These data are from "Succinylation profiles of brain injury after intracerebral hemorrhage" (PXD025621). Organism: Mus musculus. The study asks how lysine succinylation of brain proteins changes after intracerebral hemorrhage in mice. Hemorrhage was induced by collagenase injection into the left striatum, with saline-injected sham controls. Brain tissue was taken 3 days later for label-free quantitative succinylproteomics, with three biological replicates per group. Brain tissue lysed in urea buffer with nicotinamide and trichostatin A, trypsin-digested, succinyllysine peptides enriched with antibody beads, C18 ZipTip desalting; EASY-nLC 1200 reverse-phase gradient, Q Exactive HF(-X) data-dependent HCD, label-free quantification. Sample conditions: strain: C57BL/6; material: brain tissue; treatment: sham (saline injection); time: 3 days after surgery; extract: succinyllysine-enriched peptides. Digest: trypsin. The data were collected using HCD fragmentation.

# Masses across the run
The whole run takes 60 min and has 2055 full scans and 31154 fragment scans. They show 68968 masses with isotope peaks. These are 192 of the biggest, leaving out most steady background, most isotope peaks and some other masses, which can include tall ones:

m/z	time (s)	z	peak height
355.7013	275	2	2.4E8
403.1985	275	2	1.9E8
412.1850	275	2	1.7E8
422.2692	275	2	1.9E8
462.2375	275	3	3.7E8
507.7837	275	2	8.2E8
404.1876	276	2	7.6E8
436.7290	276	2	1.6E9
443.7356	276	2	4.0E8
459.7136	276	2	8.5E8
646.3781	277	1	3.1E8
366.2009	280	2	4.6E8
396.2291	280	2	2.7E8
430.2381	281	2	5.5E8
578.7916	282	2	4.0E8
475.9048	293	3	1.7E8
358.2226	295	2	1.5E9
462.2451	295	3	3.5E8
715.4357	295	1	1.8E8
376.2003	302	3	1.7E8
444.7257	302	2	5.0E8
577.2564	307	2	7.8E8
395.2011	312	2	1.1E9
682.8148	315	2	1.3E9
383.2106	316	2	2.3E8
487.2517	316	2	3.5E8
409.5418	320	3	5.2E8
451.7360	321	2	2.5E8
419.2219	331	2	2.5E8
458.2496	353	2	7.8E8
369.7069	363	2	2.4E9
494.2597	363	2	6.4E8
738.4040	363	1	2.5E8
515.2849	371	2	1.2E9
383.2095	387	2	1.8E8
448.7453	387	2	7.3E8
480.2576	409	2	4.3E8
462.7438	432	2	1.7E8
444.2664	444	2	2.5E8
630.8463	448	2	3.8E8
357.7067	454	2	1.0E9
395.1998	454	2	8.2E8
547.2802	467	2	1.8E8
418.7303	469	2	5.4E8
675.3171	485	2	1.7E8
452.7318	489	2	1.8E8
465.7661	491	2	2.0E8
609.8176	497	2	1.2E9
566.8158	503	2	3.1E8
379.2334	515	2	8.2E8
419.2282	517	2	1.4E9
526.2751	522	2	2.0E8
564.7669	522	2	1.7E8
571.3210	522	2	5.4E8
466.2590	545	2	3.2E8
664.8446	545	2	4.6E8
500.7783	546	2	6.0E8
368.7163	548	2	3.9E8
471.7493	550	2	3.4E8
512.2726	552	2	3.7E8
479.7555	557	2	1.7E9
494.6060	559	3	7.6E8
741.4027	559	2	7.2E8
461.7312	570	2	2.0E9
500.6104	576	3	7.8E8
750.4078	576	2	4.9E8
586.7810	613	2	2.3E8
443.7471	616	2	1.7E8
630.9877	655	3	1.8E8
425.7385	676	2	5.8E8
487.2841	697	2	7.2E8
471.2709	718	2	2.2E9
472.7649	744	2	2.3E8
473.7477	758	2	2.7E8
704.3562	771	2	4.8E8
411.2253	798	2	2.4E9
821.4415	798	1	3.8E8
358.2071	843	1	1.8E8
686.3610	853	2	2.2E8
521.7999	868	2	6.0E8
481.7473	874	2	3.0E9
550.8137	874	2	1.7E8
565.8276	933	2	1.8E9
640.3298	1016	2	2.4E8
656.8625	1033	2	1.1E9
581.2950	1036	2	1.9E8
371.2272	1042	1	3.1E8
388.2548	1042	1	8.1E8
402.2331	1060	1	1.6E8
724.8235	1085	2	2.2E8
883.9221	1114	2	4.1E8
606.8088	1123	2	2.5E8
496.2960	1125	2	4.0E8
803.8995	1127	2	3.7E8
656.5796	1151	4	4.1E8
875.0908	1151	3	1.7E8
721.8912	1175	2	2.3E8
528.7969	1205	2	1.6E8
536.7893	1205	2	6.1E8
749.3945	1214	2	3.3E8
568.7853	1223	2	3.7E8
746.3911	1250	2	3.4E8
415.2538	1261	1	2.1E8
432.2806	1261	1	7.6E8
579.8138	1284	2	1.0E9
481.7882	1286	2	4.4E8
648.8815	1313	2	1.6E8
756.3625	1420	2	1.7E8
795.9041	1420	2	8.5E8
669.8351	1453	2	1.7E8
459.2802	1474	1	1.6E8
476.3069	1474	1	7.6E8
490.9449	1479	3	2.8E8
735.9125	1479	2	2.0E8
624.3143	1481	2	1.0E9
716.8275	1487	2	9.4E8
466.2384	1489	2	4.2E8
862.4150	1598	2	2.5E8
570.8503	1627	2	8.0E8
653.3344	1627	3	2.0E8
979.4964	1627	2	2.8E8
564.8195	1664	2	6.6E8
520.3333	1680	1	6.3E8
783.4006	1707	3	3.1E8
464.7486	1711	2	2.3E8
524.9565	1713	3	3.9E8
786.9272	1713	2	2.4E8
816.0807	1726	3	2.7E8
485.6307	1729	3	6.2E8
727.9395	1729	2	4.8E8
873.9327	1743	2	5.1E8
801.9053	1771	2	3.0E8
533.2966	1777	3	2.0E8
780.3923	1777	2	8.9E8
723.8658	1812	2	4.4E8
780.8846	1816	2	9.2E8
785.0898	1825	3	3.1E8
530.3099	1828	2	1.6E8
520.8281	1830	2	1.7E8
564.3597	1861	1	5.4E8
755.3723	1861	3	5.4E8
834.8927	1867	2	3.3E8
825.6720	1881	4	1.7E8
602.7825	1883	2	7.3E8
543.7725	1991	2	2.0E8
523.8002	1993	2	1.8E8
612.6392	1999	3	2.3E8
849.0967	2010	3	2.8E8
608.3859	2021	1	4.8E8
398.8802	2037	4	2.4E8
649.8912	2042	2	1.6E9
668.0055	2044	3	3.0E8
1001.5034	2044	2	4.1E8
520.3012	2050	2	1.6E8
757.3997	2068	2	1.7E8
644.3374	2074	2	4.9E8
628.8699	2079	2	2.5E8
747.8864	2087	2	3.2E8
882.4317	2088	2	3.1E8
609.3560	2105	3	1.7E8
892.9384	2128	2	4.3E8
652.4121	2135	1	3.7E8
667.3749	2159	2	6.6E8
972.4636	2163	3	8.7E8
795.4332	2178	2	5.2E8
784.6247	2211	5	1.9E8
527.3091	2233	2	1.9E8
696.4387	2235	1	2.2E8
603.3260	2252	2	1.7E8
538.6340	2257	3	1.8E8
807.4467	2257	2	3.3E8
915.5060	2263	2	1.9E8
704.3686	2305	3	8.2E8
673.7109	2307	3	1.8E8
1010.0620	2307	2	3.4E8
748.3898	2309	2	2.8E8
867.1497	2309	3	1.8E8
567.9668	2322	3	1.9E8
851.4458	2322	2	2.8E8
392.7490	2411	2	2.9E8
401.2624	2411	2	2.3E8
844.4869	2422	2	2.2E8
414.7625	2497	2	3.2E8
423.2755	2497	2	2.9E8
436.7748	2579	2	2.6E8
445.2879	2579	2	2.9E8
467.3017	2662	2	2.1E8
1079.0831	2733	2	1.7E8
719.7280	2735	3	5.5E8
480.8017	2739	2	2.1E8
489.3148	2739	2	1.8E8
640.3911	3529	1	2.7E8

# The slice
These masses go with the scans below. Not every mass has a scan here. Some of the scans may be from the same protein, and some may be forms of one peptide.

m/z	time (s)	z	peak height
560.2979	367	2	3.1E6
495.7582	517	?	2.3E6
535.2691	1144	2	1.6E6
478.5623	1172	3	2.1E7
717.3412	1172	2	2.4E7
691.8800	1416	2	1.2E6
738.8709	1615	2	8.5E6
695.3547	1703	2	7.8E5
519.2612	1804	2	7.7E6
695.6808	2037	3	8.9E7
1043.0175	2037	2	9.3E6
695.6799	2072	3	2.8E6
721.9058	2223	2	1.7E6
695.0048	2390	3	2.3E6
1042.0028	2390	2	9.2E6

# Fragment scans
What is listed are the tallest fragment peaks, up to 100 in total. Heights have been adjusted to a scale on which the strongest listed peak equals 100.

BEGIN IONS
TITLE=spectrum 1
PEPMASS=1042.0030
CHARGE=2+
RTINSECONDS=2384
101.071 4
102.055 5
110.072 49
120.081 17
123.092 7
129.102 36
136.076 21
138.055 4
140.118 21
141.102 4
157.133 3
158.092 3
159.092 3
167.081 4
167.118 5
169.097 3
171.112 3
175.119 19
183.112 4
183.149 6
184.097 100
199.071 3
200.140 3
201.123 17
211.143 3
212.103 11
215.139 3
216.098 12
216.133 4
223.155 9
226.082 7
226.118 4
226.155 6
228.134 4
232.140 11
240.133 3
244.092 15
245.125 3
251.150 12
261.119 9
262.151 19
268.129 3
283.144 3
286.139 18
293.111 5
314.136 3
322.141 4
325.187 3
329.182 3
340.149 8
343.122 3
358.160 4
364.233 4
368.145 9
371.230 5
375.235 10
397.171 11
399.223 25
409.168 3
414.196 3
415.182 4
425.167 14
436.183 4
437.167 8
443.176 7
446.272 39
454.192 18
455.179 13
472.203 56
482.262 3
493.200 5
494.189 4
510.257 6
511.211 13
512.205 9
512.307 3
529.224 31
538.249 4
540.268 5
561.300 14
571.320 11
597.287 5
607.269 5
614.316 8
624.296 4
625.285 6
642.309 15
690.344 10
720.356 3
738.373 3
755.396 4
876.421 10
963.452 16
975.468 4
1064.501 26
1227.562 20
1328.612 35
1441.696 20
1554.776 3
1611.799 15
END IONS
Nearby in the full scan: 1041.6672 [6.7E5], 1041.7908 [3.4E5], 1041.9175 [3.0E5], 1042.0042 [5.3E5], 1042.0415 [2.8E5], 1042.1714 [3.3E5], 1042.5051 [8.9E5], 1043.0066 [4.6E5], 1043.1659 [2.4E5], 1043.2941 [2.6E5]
Proposed peptide: NEK(+100.02)GLLTYTSWEDALSR (99%)
From: NADH-ubiquinone oxidoreductase 75 kDa subunit, mitochondrial (Ndufs1, Q91VD9)
Matched peaks:
mz,ion
102.055,immonium E
136.076,immonium Y
158.092,y1-NH3+
159.092,immonium W
171.112,internal GL
175.119,y1+
183.112,internal LS-H2O
201.123,internal LS
215.139,internal LT
216.098,a2+
226.082,b2-H2O+
244.092,b2+
245.125,y2-NH3+
262.151,y2+
286.139,internal K(+100.02)G
340.149,internal EK(+100.02)-H2O
358.160,internal EK(+100.02)
375.235,y3+
397.171,internal EK(+100.02)G-H2O
399.223,internal K(+100.02)GL
415.182,internal EK(+100.02)G
446.272,y4+
454.192,b3-H2O+
455.179,b3-NH3+
472.203,b3+
510.257,b8++
511.211,b4-H2O+
512.307,internal K(+100.02)GLL
529.224,b4+
561.300,y5+
614.316,a5+
624.296,b5-H2O+
625.285,b5-NH3+
642.309,b5+
690.344,y6+
738.373,b6-NH3+
755.396,b6+
876.421,y7+
963.452,y8+
1064.501,y9+
1227.562,y10+
1328.612,y11+
1441.696,y12+
1554.776,y13+
1611.799,y14+

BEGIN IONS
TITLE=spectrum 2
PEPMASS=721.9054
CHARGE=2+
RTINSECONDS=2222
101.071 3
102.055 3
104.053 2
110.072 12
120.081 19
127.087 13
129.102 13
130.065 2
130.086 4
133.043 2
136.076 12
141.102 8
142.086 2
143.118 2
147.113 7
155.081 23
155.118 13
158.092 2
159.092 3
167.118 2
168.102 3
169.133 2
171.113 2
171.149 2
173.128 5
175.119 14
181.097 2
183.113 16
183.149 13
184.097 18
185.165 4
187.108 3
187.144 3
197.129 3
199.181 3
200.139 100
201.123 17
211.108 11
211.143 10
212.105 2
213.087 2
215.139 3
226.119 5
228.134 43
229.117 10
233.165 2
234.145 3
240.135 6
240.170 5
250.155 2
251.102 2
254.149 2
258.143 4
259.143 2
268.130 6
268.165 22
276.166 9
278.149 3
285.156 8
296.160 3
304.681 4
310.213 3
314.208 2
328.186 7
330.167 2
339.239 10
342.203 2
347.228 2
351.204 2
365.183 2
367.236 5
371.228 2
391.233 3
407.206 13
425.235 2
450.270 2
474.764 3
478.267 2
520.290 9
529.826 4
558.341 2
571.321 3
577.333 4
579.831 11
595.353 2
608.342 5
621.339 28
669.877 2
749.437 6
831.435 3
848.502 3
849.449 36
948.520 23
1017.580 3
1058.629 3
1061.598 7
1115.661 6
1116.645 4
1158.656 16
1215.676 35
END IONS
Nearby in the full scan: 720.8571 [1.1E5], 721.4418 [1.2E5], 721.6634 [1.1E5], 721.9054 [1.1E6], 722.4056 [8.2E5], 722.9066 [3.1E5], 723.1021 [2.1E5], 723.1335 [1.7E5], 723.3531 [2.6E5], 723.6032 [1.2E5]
Proposed peptide: NIGPLVK(+100.02)TIMTR (99%)
From: NADH-ubiquinone oxidoreductase 75 kDa subunit, mitochondrial (Ndufs1, Q91VD9)
Matched peaks:
mz,ion
104.053,immonium M
127.087,internal GP-CO
143.118,internal IG-CO
155.081,internal GP
158.092,y1-NH3+
171.113,internal IG
175.119,y1+
183.149,internal PL-CO
187.144,internal TI-CO
197.129,internal TI-H2O
200.139,a2+
211.108,b2-NH3+
211.143,internal PL
215.139,internal TI
228.134,b2+
259.143,y2-NH3+
268.130,b3-NH3+
268.165,internal IGP
276.166,y2+
285.156,b3+
310.213,internal PLV
328.186,internal VK(+100.02)
330.167,internal K(+100.02)T
365.183,b4-NH3+
367.236,internal GPLV
407.206,y3+
474.764,y7++
478.267,b5-NH3+
520.290,y4+
571.321,y9-NH3++
577.333,b6-NH3+
579.831,y9++
608.342,y10++
621.339,y5+
831.435,y6-H2O+
849.449,y6+
948.520,y7+
1061.598,y8+
1158.656,y9+
1215.676,y10+

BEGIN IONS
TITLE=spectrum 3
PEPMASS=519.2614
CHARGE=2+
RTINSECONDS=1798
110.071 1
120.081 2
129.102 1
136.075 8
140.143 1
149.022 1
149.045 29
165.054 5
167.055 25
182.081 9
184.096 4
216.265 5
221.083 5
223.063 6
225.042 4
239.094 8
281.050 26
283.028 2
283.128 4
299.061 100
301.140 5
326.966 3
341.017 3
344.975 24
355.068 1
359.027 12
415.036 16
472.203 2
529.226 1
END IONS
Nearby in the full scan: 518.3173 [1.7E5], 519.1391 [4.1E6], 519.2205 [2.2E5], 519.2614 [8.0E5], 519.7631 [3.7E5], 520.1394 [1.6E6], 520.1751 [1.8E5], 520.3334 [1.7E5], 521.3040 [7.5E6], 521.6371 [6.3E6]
Proposed peptide: NEK(+100.02)GLLTY (40%)
From: NADH-ubiquinone oxidoreductase 75 kDa subunit, mitochondrial (Ndufs1, Q91VD9), if the peptide is right
Matched peaks:
mz,ion
136.075,immonium Y
182.081,y1+
283.128,y2+
472.203,b3+
529.226,b4+

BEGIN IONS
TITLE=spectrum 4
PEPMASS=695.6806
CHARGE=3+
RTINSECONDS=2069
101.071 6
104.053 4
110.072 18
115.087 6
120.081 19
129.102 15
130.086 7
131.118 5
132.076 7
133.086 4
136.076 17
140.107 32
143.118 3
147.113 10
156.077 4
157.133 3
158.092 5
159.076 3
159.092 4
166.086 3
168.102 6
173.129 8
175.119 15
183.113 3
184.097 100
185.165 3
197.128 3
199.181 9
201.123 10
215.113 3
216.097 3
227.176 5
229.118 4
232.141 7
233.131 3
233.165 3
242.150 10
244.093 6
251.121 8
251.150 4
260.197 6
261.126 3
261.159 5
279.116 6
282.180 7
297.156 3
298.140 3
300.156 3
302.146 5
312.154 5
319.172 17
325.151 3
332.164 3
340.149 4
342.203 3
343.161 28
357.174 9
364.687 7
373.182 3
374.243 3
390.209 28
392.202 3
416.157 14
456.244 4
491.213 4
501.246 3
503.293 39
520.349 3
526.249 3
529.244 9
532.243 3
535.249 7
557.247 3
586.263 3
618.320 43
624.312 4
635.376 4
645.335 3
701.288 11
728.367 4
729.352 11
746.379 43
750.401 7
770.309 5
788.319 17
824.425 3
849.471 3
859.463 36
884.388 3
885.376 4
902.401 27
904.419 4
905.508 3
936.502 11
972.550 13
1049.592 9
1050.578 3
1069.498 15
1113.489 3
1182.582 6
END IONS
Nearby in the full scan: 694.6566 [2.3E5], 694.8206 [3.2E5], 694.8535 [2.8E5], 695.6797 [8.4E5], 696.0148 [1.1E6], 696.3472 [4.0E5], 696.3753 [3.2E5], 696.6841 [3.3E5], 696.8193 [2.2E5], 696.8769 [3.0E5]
Proposed peptide: YDHLGDSPK(+100.02)ILQDIASGR (99%)
From: NADH-ubiquinone oxidoreductase 75 kDa subunit, mitochondrial (Ndufs1, Q91VD9)
Matched peaks:
mz,ion
101.071,immonium Q
110.072,immonium H
136.076,immonium Y
158.092,y1-NH3+
159.076,internal AS
175.119,y1+
199.181,internal IL-CO
201.123,internal DI-CO
215.113,y2-NH3+
216.097,internal ASG
227.176,internal IL
229.118,internal DI
232.141,y2+
242.150,internal LQ
244.093,internal QD
251.150,internal HL
300.156,internal DIA
302.146,y3-NH3+
319.172,y3+
342.203,internal K(+100.02)I
357.174,internal LQD
364.687,y7-H2O++
373.182,y4-NH3+
390.209,y4+
416.157,b3+
501.246,a4+
503.293,y5+
529.244,b4+
557.247,b9++
586.263,b5+
618.320,y6+
701.288,b6+
728.367,y7-H2O+
729.352,y7-NH3+
746.379,y7+
770.309,b7-H2O+
788.319,b7+
859.463,y8+
885.376,b8+
972.550,y9+
1113.489,b9+

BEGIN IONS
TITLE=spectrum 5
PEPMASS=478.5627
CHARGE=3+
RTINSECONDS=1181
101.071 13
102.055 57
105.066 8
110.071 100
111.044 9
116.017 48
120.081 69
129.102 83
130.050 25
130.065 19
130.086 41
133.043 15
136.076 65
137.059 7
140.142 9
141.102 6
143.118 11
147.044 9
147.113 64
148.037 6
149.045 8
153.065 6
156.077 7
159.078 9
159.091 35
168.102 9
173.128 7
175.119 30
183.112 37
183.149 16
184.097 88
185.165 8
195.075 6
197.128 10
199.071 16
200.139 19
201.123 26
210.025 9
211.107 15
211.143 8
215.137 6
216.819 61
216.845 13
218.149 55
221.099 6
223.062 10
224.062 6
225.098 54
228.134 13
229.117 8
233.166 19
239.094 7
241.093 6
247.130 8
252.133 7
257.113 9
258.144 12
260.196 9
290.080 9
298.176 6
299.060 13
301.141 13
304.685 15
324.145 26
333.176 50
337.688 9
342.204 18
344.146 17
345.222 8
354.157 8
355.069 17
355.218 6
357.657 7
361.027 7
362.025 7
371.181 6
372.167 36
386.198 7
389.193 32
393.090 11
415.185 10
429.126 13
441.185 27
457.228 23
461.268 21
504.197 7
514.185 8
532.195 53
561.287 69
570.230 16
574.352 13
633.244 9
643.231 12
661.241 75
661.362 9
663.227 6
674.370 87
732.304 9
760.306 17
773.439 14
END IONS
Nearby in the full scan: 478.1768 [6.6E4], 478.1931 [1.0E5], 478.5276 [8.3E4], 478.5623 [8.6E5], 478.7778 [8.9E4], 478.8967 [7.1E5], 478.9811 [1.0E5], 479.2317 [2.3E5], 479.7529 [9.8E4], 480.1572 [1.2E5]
Proposed peptide: HSFC(+57.02)EVLK(+100.02)DAK (99%)
From: NADH-ubiquinone oxidoreductase 75 kDa subunit, mitochondrial (Ndufs1, Q91VD9)
Matched peaks:
mz,ion
102.055,immonium E
110.071,immonium H
120.081,immonium F
129.102,y1-H2O+
130.086,y1-NH3+
133.043,immonium C(cam)
147.113,y1+
200.139,y2-H2O+
201.123,y2-NH3+
218.149,y2+
225.098,b2+
333.176,y3+
337.688,y5++
342.204,internal EVL
354.157,b3-H2O+
372.167,b3+
457.228,internal LK(+100.02)D
514.185,b4-H2O+
532.195,b4+
561.287,y4+
633.244,a5+
643.231,b5-H2O+
661.241,b5+
674.370,y5+
760.306,b6+
773.439,y6+

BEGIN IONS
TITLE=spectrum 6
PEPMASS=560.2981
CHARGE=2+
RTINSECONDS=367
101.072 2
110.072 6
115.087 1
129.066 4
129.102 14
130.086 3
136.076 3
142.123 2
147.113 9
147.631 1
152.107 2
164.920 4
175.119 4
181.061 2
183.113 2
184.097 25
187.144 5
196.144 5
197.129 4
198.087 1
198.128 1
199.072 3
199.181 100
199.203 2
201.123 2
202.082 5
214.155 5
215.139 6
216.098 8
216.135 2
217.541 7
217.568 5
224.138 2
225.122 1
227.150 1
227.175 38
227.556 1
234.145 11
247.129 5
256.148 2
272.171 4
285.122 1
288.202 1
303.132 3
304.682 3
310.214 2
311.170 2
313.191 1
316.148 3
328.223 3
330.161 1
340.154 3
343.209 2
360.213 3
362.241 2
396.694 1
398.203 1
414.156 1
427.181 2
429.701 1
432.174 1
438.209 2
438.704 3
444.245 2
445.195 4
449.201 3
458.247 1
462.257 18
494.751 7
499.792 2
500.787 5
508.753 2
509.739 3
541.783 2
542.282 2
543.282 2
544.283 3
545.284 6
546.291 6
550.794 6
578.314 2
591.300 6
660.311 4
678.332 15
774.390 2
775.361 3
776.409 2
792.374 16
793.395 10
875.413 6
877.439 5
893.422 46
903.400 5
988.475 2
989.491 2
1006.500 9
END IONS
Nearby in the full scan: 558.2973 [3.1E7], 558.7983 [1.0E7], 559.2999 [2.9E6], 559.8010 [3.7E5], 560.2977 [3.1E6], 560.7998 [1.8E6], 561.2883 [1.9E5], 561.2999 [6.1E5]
Proposed peptide: ILTNSEK(+100.02)SK (90%)
From: NADH-ubiquinone oxidoreductase 75 kDa subunit, mitochondrial (Ndufs1, Q91VD9)
Matched peaks:
mz,ion
129.102,y1-H2O+
130.086,y1-NH3+
147.113,y1+
187.144,internal LT-CO
197.129,internal LT-H2O
198.087,internal TN-H2O
199.181,a2+
202.082,internal NS
215.139,internal LT
216.098,internal TN
216.135,y2-H2O+
227.175,b2+
234.145,y2+
285.122,internal TNS-H2O
303.132,internal TNS
310.214,b3-H2O+
316.148,internal K(+100.02)S
328.223,b3+
396.694,y6++
427.181,internal SEK(+100.02)-H2O
432.174,internal TNSE
438.209,y7-H2O++
438.704,y7-NH3++
444.245,y3-H2O+
445.195,internal SEK(+100.02)
462.257,y3+
494.751,y8-H2O++
591.300,y4+
678.332,y5+
792.374,y6+
875.413,y7-H2O+
893.422,y7+
1006.500,y8+

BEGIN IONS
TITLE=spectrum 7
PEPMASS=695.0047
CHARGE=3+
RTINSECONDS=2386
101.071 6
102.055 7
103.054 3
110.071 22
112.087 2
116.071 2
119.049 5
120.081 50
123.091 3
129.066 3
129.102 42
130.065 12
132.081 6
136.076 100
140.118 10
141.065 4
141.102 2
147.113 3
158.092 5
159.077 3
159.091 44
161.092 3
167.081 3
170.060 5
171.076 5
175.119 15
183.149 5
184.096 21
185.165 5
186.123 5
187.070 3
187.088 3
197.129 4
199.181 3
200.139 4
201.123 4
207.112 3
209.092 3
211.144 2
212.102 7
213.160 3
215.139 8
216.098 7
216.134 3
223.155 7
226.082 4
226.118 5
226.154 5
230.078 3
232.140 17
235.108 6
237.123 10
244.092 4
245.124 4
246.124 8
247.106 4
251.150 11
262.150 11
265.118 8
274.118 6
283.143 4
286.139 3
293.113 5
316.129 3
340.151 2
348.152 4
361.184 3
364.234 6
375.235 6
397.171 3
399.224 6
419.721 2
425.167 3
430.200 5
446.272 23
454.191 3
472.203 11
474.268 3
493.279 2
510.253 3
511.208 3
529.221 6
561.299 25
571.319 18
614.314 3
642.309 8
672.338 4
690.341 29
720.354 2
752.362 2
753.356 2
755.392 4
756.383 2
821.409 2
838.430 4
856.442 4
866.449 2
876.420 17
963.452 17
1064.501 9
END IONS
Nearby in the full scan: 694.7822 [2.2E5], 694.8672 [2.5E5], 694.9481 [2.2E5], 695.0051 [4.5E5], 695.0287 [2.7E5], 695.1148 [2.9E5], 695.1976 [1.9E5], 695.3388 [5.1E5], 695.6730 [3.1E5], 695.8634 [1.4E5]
The same neutral mass as scan 1, at another charge and at about the same time. Shared peaks include that scan's y2+, y3+, y4+, y5+, y6+, y7+, y8+ and y9+.
Proposed peptide: NEK(+100.02)GLLTYTSWEDALSR (99%)
From: NADH-ubiquinone oxidoreductase 75 kDa subunit, mitochondrial (Ndufs1, Q91VD9)
Matched peaks:
mz,ion
102.055,immonium E
112.087,immonium R-NH3
136.076,immonium Y
158.092,y1-NH3+
159.077,internal DA-CO
159.091,immonium W
175.119,y1+
187.070,internal DA
197.129,internal LT-H2O
201.123,internal LS
215.139,internal LT
216.098,a2+
226.082,b2-H2O+
244.092,b2+
245.124,y2-NH3+
246.124,internal SW-CO
262.150,y2+
265.118,b4++
274.118,internal SW
286.139,internal K(+100.02)G
316.129,internal WE
375.235,y3+
399.224,internal K(+100.02)GL
419.721,b7-H2O++
430.200,y7-NH3++
446.272,y4+
454.191,b3-H2O+
472.203,b3+
510.253,b8++
529.221,b4+
561.299,y5+
614.314,a5+
642.309,b5+
690.341,y6+
755.392,b6+
838.430,b7-H2O+
856.442,b7+
876.420,y7+
963.452,y8+
1064.501,y9+

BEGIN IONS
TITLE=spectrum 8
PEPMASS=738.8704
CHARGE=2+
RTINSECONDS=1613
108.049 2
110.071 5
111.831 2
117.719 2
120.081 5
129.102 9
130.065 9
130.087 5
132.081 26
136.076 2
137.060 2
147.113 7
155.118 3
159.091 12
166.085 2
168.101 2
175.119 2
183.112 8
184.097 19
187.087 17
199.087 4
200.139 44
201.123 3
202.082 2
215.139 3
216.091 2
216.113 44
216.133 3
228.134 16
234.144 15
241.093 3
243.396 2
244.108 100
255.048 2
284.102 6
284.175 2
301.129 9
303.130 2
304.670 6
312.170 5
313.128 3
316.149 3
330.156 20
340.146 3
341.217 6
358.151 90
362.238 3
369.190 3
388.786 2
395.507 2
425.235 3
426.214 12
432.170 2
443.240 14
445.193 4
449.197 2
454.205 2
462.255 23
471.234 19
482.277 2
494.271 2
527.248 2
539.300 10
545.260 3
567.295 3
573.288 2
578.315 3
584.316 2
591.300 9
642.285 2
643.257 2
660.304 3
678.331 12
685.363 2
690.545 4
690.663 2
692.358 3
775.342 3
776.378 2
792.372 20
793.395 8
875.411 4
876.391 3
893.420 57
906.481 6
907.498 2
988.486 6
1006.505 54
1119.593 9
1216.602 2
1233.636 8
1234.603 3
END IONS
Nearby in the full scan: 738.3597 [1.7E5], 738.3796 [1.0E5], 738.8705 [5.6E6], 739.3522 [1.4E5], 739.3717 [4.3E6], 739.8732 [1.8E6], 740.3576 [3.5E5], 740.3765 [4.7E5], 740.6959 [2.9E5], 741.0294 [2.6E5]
Against scan 6, the neutral mass is about 357.14 Da heavier. Shared peaks include that scan's y1+, y2+, y3+, y4+, y5+, y6+, y7+ and y8+. Shifted by that mass: scan 6's b2+ to 584.316 (b5+ here), b3+ to 685.363 (b6+ here).
Proposed peptide: GWNILTNSEK(+100.02)SK (99%)
From: NADH-ubiquinone oxidoreductase 75 kDa subunit, mitochondrial (Ndufs1, Q91VD9)
Matched peaks:
mz,ion
129.102,y1-H2O+
130.087,y1-NH3+
147.113,y1+
159.091,immonium W
200.139,internal NI-CO
202.082,internal NS
215.139,internal LT
216.113,a2+
216.133,y2-H2O+
228.134,internal NI
234.144,y2+
244.108,b2+
301.129,internal WN
303.130,internal TNS
316.149,internal K(+100.02)S
330.156,a3+
341.217,internal NIL
358.151,b3+
432.170,internal TNSE
443.240,a4+
445.193,internal SEK(+100.02)
454.205,b4-NH3+
462.255,y3+
471.234,b4+
567.295,b5-NH3+
573.288,y4-H2O+
584.316,b5+
591.300,y4+
678.331,y5+
685.363,b6+
775.342,y6-NH3+
792.372,y6+
875.411,y7-H2O+
876.391,y7-NH3+
893.420,y7+
988.486,y8-H2O+
1006.505,y8+
1119.593,y9+
1216.602,y10-NH3+
1233.636,y10+

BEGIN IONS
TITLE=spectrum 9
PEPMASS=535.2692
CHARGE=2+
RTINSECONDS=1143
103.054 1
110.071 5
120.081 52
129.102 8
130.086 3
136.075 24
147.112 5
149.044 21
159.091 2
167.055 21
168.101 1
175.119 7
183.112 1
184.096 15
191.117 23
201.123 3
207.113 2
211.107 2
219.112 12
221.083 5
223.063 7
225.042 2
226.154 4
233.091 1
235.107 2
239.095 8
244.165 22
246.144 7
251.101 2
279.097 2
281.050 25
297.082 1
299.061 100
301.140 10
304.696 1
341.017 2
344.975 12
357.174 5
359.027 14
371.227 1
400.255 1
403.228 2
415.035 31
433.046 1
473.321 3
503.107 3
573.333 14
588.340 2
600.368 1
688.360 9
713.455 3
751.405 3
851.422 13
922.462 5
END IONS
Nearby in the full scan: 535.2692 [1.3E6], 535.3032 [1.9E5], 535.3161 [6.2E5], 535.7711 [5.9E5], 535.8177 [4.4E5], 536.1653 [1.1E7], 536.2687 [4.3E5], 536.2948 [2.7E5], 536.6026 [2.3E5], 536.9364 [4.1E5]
Proposed peptide: FAYDGLK(+100.02)R (99%)
From: NADH-ubiquinone oxidoreductase 75 kDa subunit, mitochondrial (Ndufs1, Q91VD9)
Matched peaks:
mz,ion
120.081,immonium F
136.075,immonium Y
175.119,y1+
191.117,a2+
219.112,b2+
403.228,y2+
573.333,y4+
688.360,y5+
851.422,y6+
922.462,y7+

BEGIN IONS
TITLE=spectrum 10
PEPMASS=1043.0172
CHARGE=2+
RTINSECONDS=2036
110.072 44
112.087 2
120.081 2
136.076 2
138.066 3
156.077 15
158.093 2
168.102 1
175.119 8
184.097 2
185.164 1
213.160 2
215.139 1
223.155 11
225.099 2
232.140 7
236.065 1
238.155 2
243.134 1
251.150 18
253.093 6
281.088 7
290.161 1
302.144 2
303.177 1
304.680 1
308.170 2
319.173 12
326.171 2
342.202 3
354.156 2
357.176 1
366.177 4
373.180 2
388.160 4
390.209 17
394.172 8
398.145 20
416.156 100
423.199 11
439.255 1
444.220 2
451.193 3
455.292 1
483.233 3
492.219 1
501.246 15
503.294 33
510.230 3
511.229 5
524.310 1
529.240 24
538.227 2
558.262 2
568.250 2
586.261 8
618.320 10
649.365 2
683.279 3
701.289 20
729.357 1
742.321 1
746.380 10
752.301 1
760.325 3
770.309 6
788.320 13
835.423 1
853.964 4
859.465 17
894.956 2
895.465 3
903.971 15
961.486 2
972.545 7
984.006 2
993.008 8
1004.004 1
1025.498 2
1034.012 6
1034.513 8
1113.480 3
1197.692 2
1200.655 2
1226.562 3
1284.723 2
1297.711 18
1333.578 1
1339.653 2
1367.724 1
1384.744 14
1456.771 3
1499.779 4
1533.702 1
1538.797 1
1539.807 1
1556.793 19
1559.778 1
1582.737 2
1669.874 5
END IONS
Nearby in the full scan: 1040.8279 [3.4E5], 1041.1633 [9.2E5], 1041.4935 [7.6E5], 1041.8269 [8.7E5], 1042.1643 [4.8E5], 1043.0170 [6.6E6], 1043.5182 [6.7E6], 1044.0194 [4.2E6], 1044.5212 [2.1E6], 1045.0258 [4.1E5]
Same neutral mass as scan 4, in a different charge state. Recurring here: that scan's y2+, y3+, y4+, y5+, y6+, y7+, y8+ and y9+.
Proposed peptide: YDHLGDSPK(+100.02)ILQDIASGR (99%)
From: NADH-ubiquinone oxidoreductase 75 kDa subunit, mitochondrial (Ndufs1, Q91VD9)
Matched peaks:
mz,ion
110.072,immonium H
112.087,immonium R-NH3
136.076,immonium Y
158.093,y1-NH3+
175.119,y1+
223.155,internal HL-CO
225.099,internal DH-CO
232.140,y2+
251.150,internal HL
253.093,internal DH
302.144,y3-NH3+
308.170,internal HLG
319.173,y3+
326.171,internal PK(+100.02)
342.202,internal K(+100.02)I
357.176,internal LQD
366.177,internal DHL
373.180,y4-NH3+
388.160,a3+
390.209,y4+
398.145,b3-H2O+
416.156,b3+
423.199,internal DHLG
439.255,internal PK(+100.02)I
501.246,a4+
503.294,y5+
511.229,b4-H2O+
529.240,b4+
568.250,b5-H2O+
586.261,b5+
618.320,y6+
649.365,y11++
683.279,b6-H2O+
701.289,b6+
729.357,y7-NH3+
746.380,y7+
760.325,a7+
770.309,b7-H2O+
788.320,b7+
859.465,y8+
895.465,y16-NH3++
903.971,y16++
961.486,y17++
972.545,y9+
1034.012,precursor-H2O++
1034.513,precursor-H2O++ iso1
1113.480,b9+
1200.655,y10+
1226.562,b10+
1297.711,y11+
1339.653,b11+
1367.724,y12-NH3+
1384.744,y12+
1499.779,y13+
1556.793,y14+
1582.737,b13+
1669.874,y15+

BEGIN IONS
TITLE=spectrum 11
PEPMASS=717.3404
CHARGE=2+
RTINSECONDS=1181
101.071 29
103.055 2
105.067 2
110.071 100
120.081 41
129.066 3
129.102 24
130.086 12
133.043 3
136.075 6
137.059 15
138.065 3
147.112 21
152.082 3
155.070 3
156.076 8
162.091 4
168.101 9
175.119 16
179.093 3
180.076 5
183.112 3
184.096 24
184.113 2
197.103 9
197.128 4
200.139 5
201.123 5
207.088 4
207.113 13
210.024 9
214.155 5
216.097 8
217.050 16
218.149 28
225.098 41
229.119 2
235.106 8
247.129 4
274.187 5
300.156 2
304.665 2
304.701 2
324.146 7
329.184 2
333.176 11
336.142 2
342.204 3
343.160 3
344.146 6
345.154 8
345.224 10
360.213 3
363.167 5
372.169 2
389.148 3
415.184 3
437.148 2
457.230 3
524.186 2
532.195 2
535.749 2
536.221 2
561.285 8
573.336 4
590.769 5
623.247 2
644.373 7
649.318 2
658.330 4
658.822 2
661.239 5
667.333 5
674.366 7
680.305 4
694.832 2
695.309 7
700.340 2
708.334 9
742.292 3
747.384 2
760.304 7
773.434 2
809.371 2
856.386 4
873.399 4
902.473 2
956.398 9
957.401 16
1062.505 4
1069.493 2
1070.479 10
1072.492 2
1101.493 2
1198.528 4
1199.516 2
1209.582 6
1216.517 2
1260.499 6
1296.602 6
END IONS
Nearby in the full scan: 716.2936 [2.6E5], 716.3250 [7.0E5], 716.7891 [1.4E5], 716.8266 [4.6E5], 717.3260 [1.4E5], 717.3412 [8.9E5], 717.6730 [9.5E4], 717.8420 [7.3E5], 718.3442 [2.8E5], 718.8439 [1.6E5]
The same neutral mass as scan 5, at another charge and at about the same time. The peaks in common include scan 5's b5+, b6+, y1+, y2+, y3+, y4+, y5+ and y6+.
Proposed peptide: HSFC(+57.02)EVLK(+100.02)DAK (99%)
From: NADH-ubiquinone oxidoreductase 75 kDa subunit, mitochondrial (Ndufs1, Q91VD9)
Matched peaks:
mz,ion
110.071,immonium H
120.081,immonium F
129.102,y1-H2O+
130.086,y1-NH3+
133.043,immonium C(cam)
147.112,y1+
197.103,a2+
200.139,y2-H2O+
201.123,y2-NH3+
207.088,b2-H2O+
207.113,internal SF-CO
218.149,y2+
225.098,b2+
229.119,internal EV
235.106,internal SF
333.176,y3+
344.146,internal K(+100.02)D
372.169,b3+
389.148,internal C(+57.02)EV
437.148,internal FC(+57.02)E
457.230,internal LK(+100.02)D
532.195,b4+
561.285,y4+
661.239,b5+
674.366,y5+
708.334,precursor-H2O++
742.292,b6-H2O+
760.304,b6+
773.434,y6+
873.399,b7+
902.473,y7+
1062.505,y8+
1101.493,b8+
1198.528,b9-H2O+
1199.516,b9-NH3+
1209.582,y9+
1216.517,b9+
1296.602,y10+

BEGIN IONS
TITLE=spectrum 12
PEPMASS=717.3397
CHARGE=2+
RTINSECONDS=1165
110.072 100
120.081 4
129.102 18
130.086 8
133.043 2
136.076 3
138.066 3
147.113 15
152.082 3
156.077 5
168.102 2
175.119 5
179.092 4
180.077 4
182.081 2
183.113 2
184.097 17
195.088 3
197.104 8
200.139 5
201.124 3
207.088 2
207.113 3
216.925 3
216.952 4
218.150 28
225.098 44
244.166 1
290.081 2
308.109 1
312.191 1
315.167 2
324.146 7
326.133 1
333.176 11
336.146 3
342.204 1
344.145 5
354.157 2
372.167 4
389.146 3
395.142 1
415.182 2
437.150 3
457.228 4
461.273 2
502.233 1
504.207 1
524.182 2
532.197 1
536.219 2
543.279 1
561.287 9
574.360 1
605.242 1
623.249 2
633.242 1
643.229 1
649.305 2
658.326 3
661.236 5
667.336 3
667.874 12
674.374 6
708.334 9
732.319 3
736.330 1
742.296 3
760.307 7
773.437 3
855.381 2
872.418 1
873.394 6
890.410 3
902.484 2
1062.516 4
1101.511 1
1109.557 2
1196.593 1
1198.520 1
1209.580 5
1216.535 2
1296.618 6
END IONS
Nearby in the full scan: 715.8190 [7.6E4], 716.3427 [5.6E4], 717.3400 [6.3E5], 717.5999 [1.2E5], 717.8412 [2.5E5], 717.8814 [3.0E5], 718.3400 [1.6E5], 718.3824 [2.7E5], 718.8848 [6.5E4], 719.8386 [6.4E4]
Same precursor as scan 11 and at about the same time. Recurring here: that scan's y3+, y4+, y5+, y6+, y7+, y8+, y9+ and y10+.
Proposed peptide: HSFC(+57.02)EVLK(+100.02)DAK (99%)
From: NADH-ubiquinone oxidoreductase 75 kDa subunit, mitochondrial (Ndufs1, Q91VD9)
Matched peaks:
mz,ion
110.072,immonium H
120.081,immonium F
129.102,y1-H2O+
130.086,y1-NH3+
133.043,immonium C(cam)
147.113,y1+
197.104,a2+
200.139,y2-H2O+
201.124,y2-NH3+
207.088,b2-H2O+
218.150,y2+
225.098,b2+
290.081,internal C(+57.02)E
308.109,internal FC(+57.02)
315.167,y3-H2O+
333.176,y3+
342.204,internal LK(+100.02)
344.145,internal K(+100.02)D
354.157,b3-H2O+
372.167,b3+
389.146,internal C(+57.02)EV
415.182,internal K(+100.02)DA
437.150,internal FC(+57.02)E
457.228,internal LK(+100.02)D
502.233,internal C(+57.02)EVL
524.182,internal SFC(+57.02)E
532.197,b4+
536.219,internal FC(+57.02)EV
543.279,y4-H2O+
561.287,y4+
633.242,a5+
643.229,b5-H2O+
661.236,b5+
674.374,y5+
708.334,precursor-H2O++
742.296,b6-H2O+
760.307,b6+
773.437,y6+
855.381,b7-H2O+
873.394,b7+
902.484,y7+
1062.516,y8+
1101.511,b8+
1198.520,b9-H2O+
1209.580,y9+
1216.535,b9+
1296.618,y10+

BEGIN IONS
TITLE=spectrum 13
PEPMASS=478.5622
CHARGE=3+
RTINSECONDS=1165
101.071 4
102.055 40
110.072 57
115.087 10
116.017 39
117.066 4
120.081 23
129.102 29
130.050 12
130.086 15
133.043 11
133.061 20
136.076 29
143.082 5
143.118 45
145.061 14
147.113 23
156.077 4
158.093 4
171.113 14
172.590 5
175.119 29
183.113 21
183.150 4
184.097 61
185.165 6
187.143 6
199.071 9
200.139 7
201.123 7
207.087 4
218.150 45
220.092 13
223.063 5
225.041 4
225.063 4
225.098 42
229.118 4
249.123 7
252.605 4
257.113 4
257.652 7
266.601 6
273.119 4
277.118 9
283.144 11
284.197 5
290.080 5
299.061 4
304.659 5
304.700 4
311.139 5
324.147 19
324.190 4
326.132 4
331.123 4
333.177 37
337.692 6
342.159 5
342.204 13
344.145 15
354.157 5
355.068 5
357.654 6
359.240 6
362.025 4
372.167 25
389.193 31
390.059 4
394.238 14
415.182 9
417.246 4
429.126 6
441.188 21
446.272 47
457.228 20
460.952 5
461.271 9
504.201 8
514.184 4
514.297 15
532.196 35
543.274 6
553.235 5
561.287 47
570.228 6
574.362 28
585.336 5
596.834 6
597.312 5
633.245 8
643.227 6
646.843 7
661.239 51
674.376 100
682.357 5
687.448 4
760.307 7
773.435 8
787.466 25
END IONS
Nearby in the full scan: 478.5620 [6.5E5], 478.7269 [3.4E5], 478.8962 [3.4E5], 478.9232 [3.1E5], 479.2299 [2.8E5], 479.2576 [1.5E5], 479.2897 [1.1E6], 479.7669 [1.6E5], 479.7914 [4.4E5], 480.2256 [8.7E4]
The same neutral mass as scan 12, in a different charge state and at about the same time. Recurring here: scan 12's b5+, b6+, y1+, y2+, y3+, y4+, y5+ and y6+.
Proposed peptide: HSFC(+57.02)EVLK(+100.02)DAK (99%)
From: NADH-ubiquinone oxidoreductase 75 kDa subunit, mitochondrial (Ndufs1, Q91VD9)
Matched peaks:
mz,ion
102.055,immonium E
110.072,immonium H
120.081,immonium F
129.102,y1-H2O+
130.086,y1-NH3+
133.043,immonium C(cam)
147.113,y1+
200.139,y2-H2O+
201.123,y2-NH3+
207.087,b2-H2O+
218.150,y2+
225.098,b2+
266.601,b4++
324.190,internal EVL-H2O
331.123,b5++
333.177,y3+
337.692,y5++
342.204,internal EVL
354.157,b3-H2O+
372.167,b3+
415.182,internal K(+100.02)DA
457.228,internal LK(+100.02)D
504.201,a4+
514.184,b4-H2O+
532.196,b4+
543.274,y4-H2O+
561.287,y4+
633.245,a5+
643.227,b5-H2O+
661.239,b5+
674.376,y5+
760.307,b6+
773.435,y6+

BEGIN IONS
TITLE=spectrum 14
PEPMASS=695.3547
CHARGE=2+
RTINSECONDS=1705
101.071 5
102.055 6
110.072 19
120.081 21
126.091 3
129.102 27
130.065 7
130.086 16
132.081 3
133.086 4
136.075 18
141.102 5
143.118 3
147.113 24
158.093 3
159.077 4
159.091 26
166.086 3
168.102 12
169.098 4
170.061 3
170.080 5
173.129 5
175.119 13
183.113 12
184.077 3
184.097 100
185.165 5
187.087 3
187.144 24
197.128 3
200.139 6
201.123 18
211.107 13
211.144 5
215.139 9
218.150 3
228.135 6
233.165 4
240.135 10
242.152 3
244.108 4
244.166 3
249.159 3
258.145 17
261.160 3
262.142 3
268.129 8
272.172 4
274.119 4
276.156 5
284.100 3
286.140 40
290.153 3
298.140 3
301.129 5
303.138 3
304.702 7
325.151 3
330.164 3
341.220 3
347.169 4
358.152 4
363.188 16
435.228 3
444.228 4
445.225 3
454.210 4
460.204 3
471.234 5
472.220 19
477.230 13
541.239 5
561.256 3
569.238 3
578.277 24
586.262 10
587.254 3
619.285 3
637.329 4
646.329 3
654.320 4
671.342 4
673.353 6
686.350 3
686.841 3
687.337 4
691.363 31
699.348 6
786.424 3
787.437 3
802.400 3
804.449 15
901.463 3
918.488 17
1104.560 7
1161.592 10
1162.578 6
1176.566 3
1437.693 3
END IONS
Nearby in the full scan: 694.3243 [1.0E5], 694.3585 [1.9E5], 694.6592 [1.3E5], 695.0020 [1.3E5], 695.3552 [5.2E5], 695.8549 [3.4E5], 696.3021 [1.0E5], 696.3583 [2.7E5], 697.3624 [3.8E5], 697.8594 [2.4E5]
Proposed peptide: K(+100.02)GWNILTNSEK (90%)
From: NADH-ubiquinone oxidoreductase 75 kDa subunit, mitochondrial (Ndufs1, Q91VD9)
Matched peaks:
mz,ion
102.055,immonium E
129.102,y1-H2O+
130.086,y1-NH3+
147.113,y1+
159.091,immonium W
187.144,internal LT-CO
197.128,internal LT-H2O
200.139,internal NI-CO
201.123,a1+
215.139,internal LT
228.135,internal NI
244.108,internal GW
258.145,a2+
268.129,b2-H2O+
276.156,y2+
286.140,b2+
301.129,internal WN
341.220,internal NIL
358.152,internal GWN
363.188,y3+
444.228,a3+
454.210,b3-H2O+
460.204,y4-NH3+
471.234,internal GWNI
472.220,b3+
477.230,y4+
561.256,y5-NH3+
569.238,b4-NH3+
578.277,y5+
586.262,b4+
673.353,y6-H2O+
686.350,precursor-H2O++
686.841,precursor-NH3++
687.337,precursor-NH3++ iso1
691.363,y6+
699.348,b5+
804.449,y7+
901.463,y8-NH3+
918.488,y8+
1104.560,y9+
1161.592,y10+

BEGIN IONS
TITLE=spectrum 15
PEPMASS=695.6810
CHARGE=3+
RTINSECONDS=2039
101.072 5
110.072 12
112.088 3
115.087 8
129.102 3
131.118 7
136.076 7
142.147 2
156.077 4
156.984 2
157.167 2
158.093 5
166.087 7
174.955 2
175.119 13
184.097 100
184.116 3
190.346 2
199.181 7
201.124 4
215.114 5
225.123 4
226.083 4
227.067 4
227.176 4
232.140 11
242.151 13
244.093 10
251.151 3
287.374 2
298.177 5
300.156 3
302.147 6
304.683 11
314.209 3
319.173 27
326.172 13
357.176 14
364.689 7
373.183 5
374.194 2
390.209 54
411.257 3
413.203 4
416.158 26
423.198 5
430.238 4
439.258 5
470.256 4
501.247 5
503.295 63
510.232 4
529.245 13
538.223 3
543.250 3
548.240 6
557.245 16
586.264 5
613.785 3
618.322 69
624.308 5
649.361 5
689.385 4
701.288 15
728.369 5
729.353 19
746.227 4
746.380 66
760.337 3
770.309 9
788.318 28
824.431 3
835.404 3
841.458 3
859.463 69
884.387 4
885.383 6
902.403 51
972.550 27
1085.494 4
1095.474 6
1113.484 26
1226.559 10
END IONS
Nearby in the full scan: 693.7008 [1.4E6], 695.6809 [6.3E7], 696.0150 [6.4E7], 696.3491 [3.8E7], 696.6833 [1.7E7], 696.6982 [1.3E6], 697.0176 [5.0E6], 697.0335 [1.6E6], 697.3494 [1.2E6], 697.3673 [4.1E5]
The same precursor as scan 4 and at about the same time. The peaks in common include that scan's y2+, y3+, y4+, y5+, y6+, y7+, y8+ and y9+.
Proposed peptide: YDHLGDSPK(+100.02)ILQDIASGR (99%)
From: NADH-ubiquinone oxidoreductase 75 kDa subunit, mitochondrial (Ndufs1, Q91VD9)
Matched peaks:
mz,ion
101.072,immonium Q
110.072,immonium H
112.088,immonium R-NH3
136.076,immonium Y
158.093,y1-NH3+
175.119,y1+
199.181,internal IL-CO
215.114,y2-NH3+
227.176,internal IL
232.140,y2+
242.151,internal LQ
244.093,internal QD
251.151,internal HL
298.177,internal PK(+100.02)-CO
300.156,internal DIA
302.147,y3-NH3+
319.173,y3+
326.172,internal PK(+100.02)
357.176,internal LQD
364.689,y7-H2O++
373.183,y4-NH3+
390.209,y4+
413.203,internal SPK(+100.02)
416.158,b3+
423.198,internal DHLG
430.238,y8++
439.258,internal PK(+100.02)I
501.247,a4+
503.295,y5+
529.245,b4+
548.240,b9-H2O++
557.245,b9++
586.264,b5+
613.785,b10++
618.322,y6+
649.361,y11++
701.288,b6+
728.369,y7-H2O+
729.353,y7-NH3+
746.380,y7+
770.309,b7-H2O+
788.318,b7+
841.458,y8-H2O+
859.463,y8+
885.383,b8+
972.550,y9+
1085.494,a9+
1095.474,b9-H2O+
1113.484,b9+
1226.559,b10+

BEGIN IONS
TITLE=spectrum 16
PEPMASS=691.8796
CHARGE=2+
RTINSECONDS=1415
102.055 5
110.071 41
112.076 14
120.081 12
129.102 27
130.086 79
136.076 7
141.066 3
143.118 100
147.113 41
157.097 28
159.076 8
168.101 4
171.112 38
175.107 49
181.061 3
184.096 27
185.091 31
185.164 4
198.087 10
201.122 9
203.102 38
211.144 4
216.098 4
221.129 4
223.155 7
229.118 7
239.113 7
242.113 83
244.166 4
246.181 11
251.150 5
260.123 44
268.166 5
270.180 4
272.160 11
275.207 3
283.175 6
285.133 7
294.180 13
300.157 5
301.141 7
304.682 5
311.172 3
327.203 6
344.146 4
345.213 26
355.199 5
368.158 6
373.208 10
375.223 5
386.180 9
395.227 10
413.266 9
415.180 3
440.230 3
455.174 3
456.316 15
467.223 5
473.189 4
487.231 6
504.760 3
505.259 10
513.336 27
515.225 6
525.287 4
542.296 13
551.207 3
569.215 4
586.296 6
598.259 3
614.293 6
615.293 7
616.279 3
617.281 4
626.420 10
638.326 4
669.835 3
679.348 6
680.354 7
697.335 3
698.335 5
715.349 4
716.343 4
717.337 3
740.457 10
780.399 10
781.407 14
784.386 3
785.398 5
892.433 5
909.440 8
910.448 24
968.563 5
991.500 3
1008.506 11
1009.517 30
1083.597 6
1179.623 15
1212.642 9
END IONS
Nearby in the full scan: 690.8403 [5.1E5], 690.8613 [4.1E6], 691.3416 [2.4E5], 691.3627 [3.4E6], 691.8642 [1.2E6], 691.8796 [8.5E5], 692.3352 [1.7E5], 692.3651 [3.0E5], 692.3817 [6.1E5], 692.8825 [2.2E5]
Proposed peptide: AVEDK(+100.02)NIGPLVK (99%)
From: NADH-ubiquinone oxidoreductase 75 kDa subunit, mitochondrial (Ndufs1, Q91VD9)
Matched peaks:
mz,ion
102.055,immonium E
129.102,y1-H2O+
130.086,y1-NH3+
143.118,a2+
147.113,y1+
171.112,b2+
246.181,y2+
268.166,internal IGP
272.160,a3+
300.157,b3+
344.146,internal VED
415.180,b4+
455.174,internal EDK(+100.02)-H2O
456.316,y4+
473.189,internal EDK(+100.02)
513.336,y5+
542.296,y9++
626.420,y6+
740.457,y7+
909.440,b8-H2O+
968.563,y8+
1083.597,y9+
1212.642,y10+
Probably co-isolated: TTGIVETHFTFK/2 at m/z 690.86, with b2+ 203.102, b3+ 260.123, y2+ 294.180, b4+ 373.208, y3+ 395.227, y5+ 679.348, y6+ 780.399, y8+ 1008.506

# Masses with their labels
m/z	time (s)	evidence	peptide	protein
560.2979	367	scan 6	ILTNSEK(+100.02)SK	Ndufs1
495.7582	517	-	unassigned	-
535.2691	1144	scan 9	FAYDGLK(+100.02)R	Ndufs1
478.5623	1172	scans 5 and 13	HSFC(+57.02)EVLK(+100.02)DAK	Ndufs1
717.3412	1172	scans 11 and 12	HSFC(+57.02)EVLK(+100.02)DAK	Ndufs1
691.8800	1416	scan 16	AVEDK(+100.02)NIGPLVK	Ndufs1
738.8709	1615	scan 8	GWNILTNSEK(+100.02)SK	Ndufs1
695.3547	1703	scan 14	K(+100.02)GWNILTNSEK	Ndufs1
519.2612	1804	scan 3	NEK(+100.02)GLLTY (only a guess)	Ndufs1, if the peptide is right
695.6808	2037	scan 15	YDHLGDSPK(+100.02)ILQDIASGR	Ndufs1
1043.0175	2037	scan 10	YDHLGDSPK(+100.02)ILQDIASGR	Ndufs1
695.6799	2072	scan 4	YDHLGDSPK(+100.02)ILQDIASGR	Ndufs1
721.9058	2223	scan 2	NIGPLVK(+100.02)TIMTR	Ndufs1
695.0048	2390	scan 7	NEK(+100.02)GLLTYTSWEDALSR	Ndufs1
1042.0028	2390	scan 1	NEK(+100.02)GLLTYTSWEDALSR	Ndufs1

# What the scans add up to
- Scans 1, 2, 4, 5, 6, 7, 8, 9, 10, 11, 12, 13, 14, 15 and 16: 9 peptides of NADH-ubiquinone oxidoreductase 75 kDa subunit, mitochondrial (Ndufs1, Q91VD9). These scans cover residues 98-110, 159-175, 292-299, 309-325 and 442-470 of its 727 residues. Scan 3 may belong here too.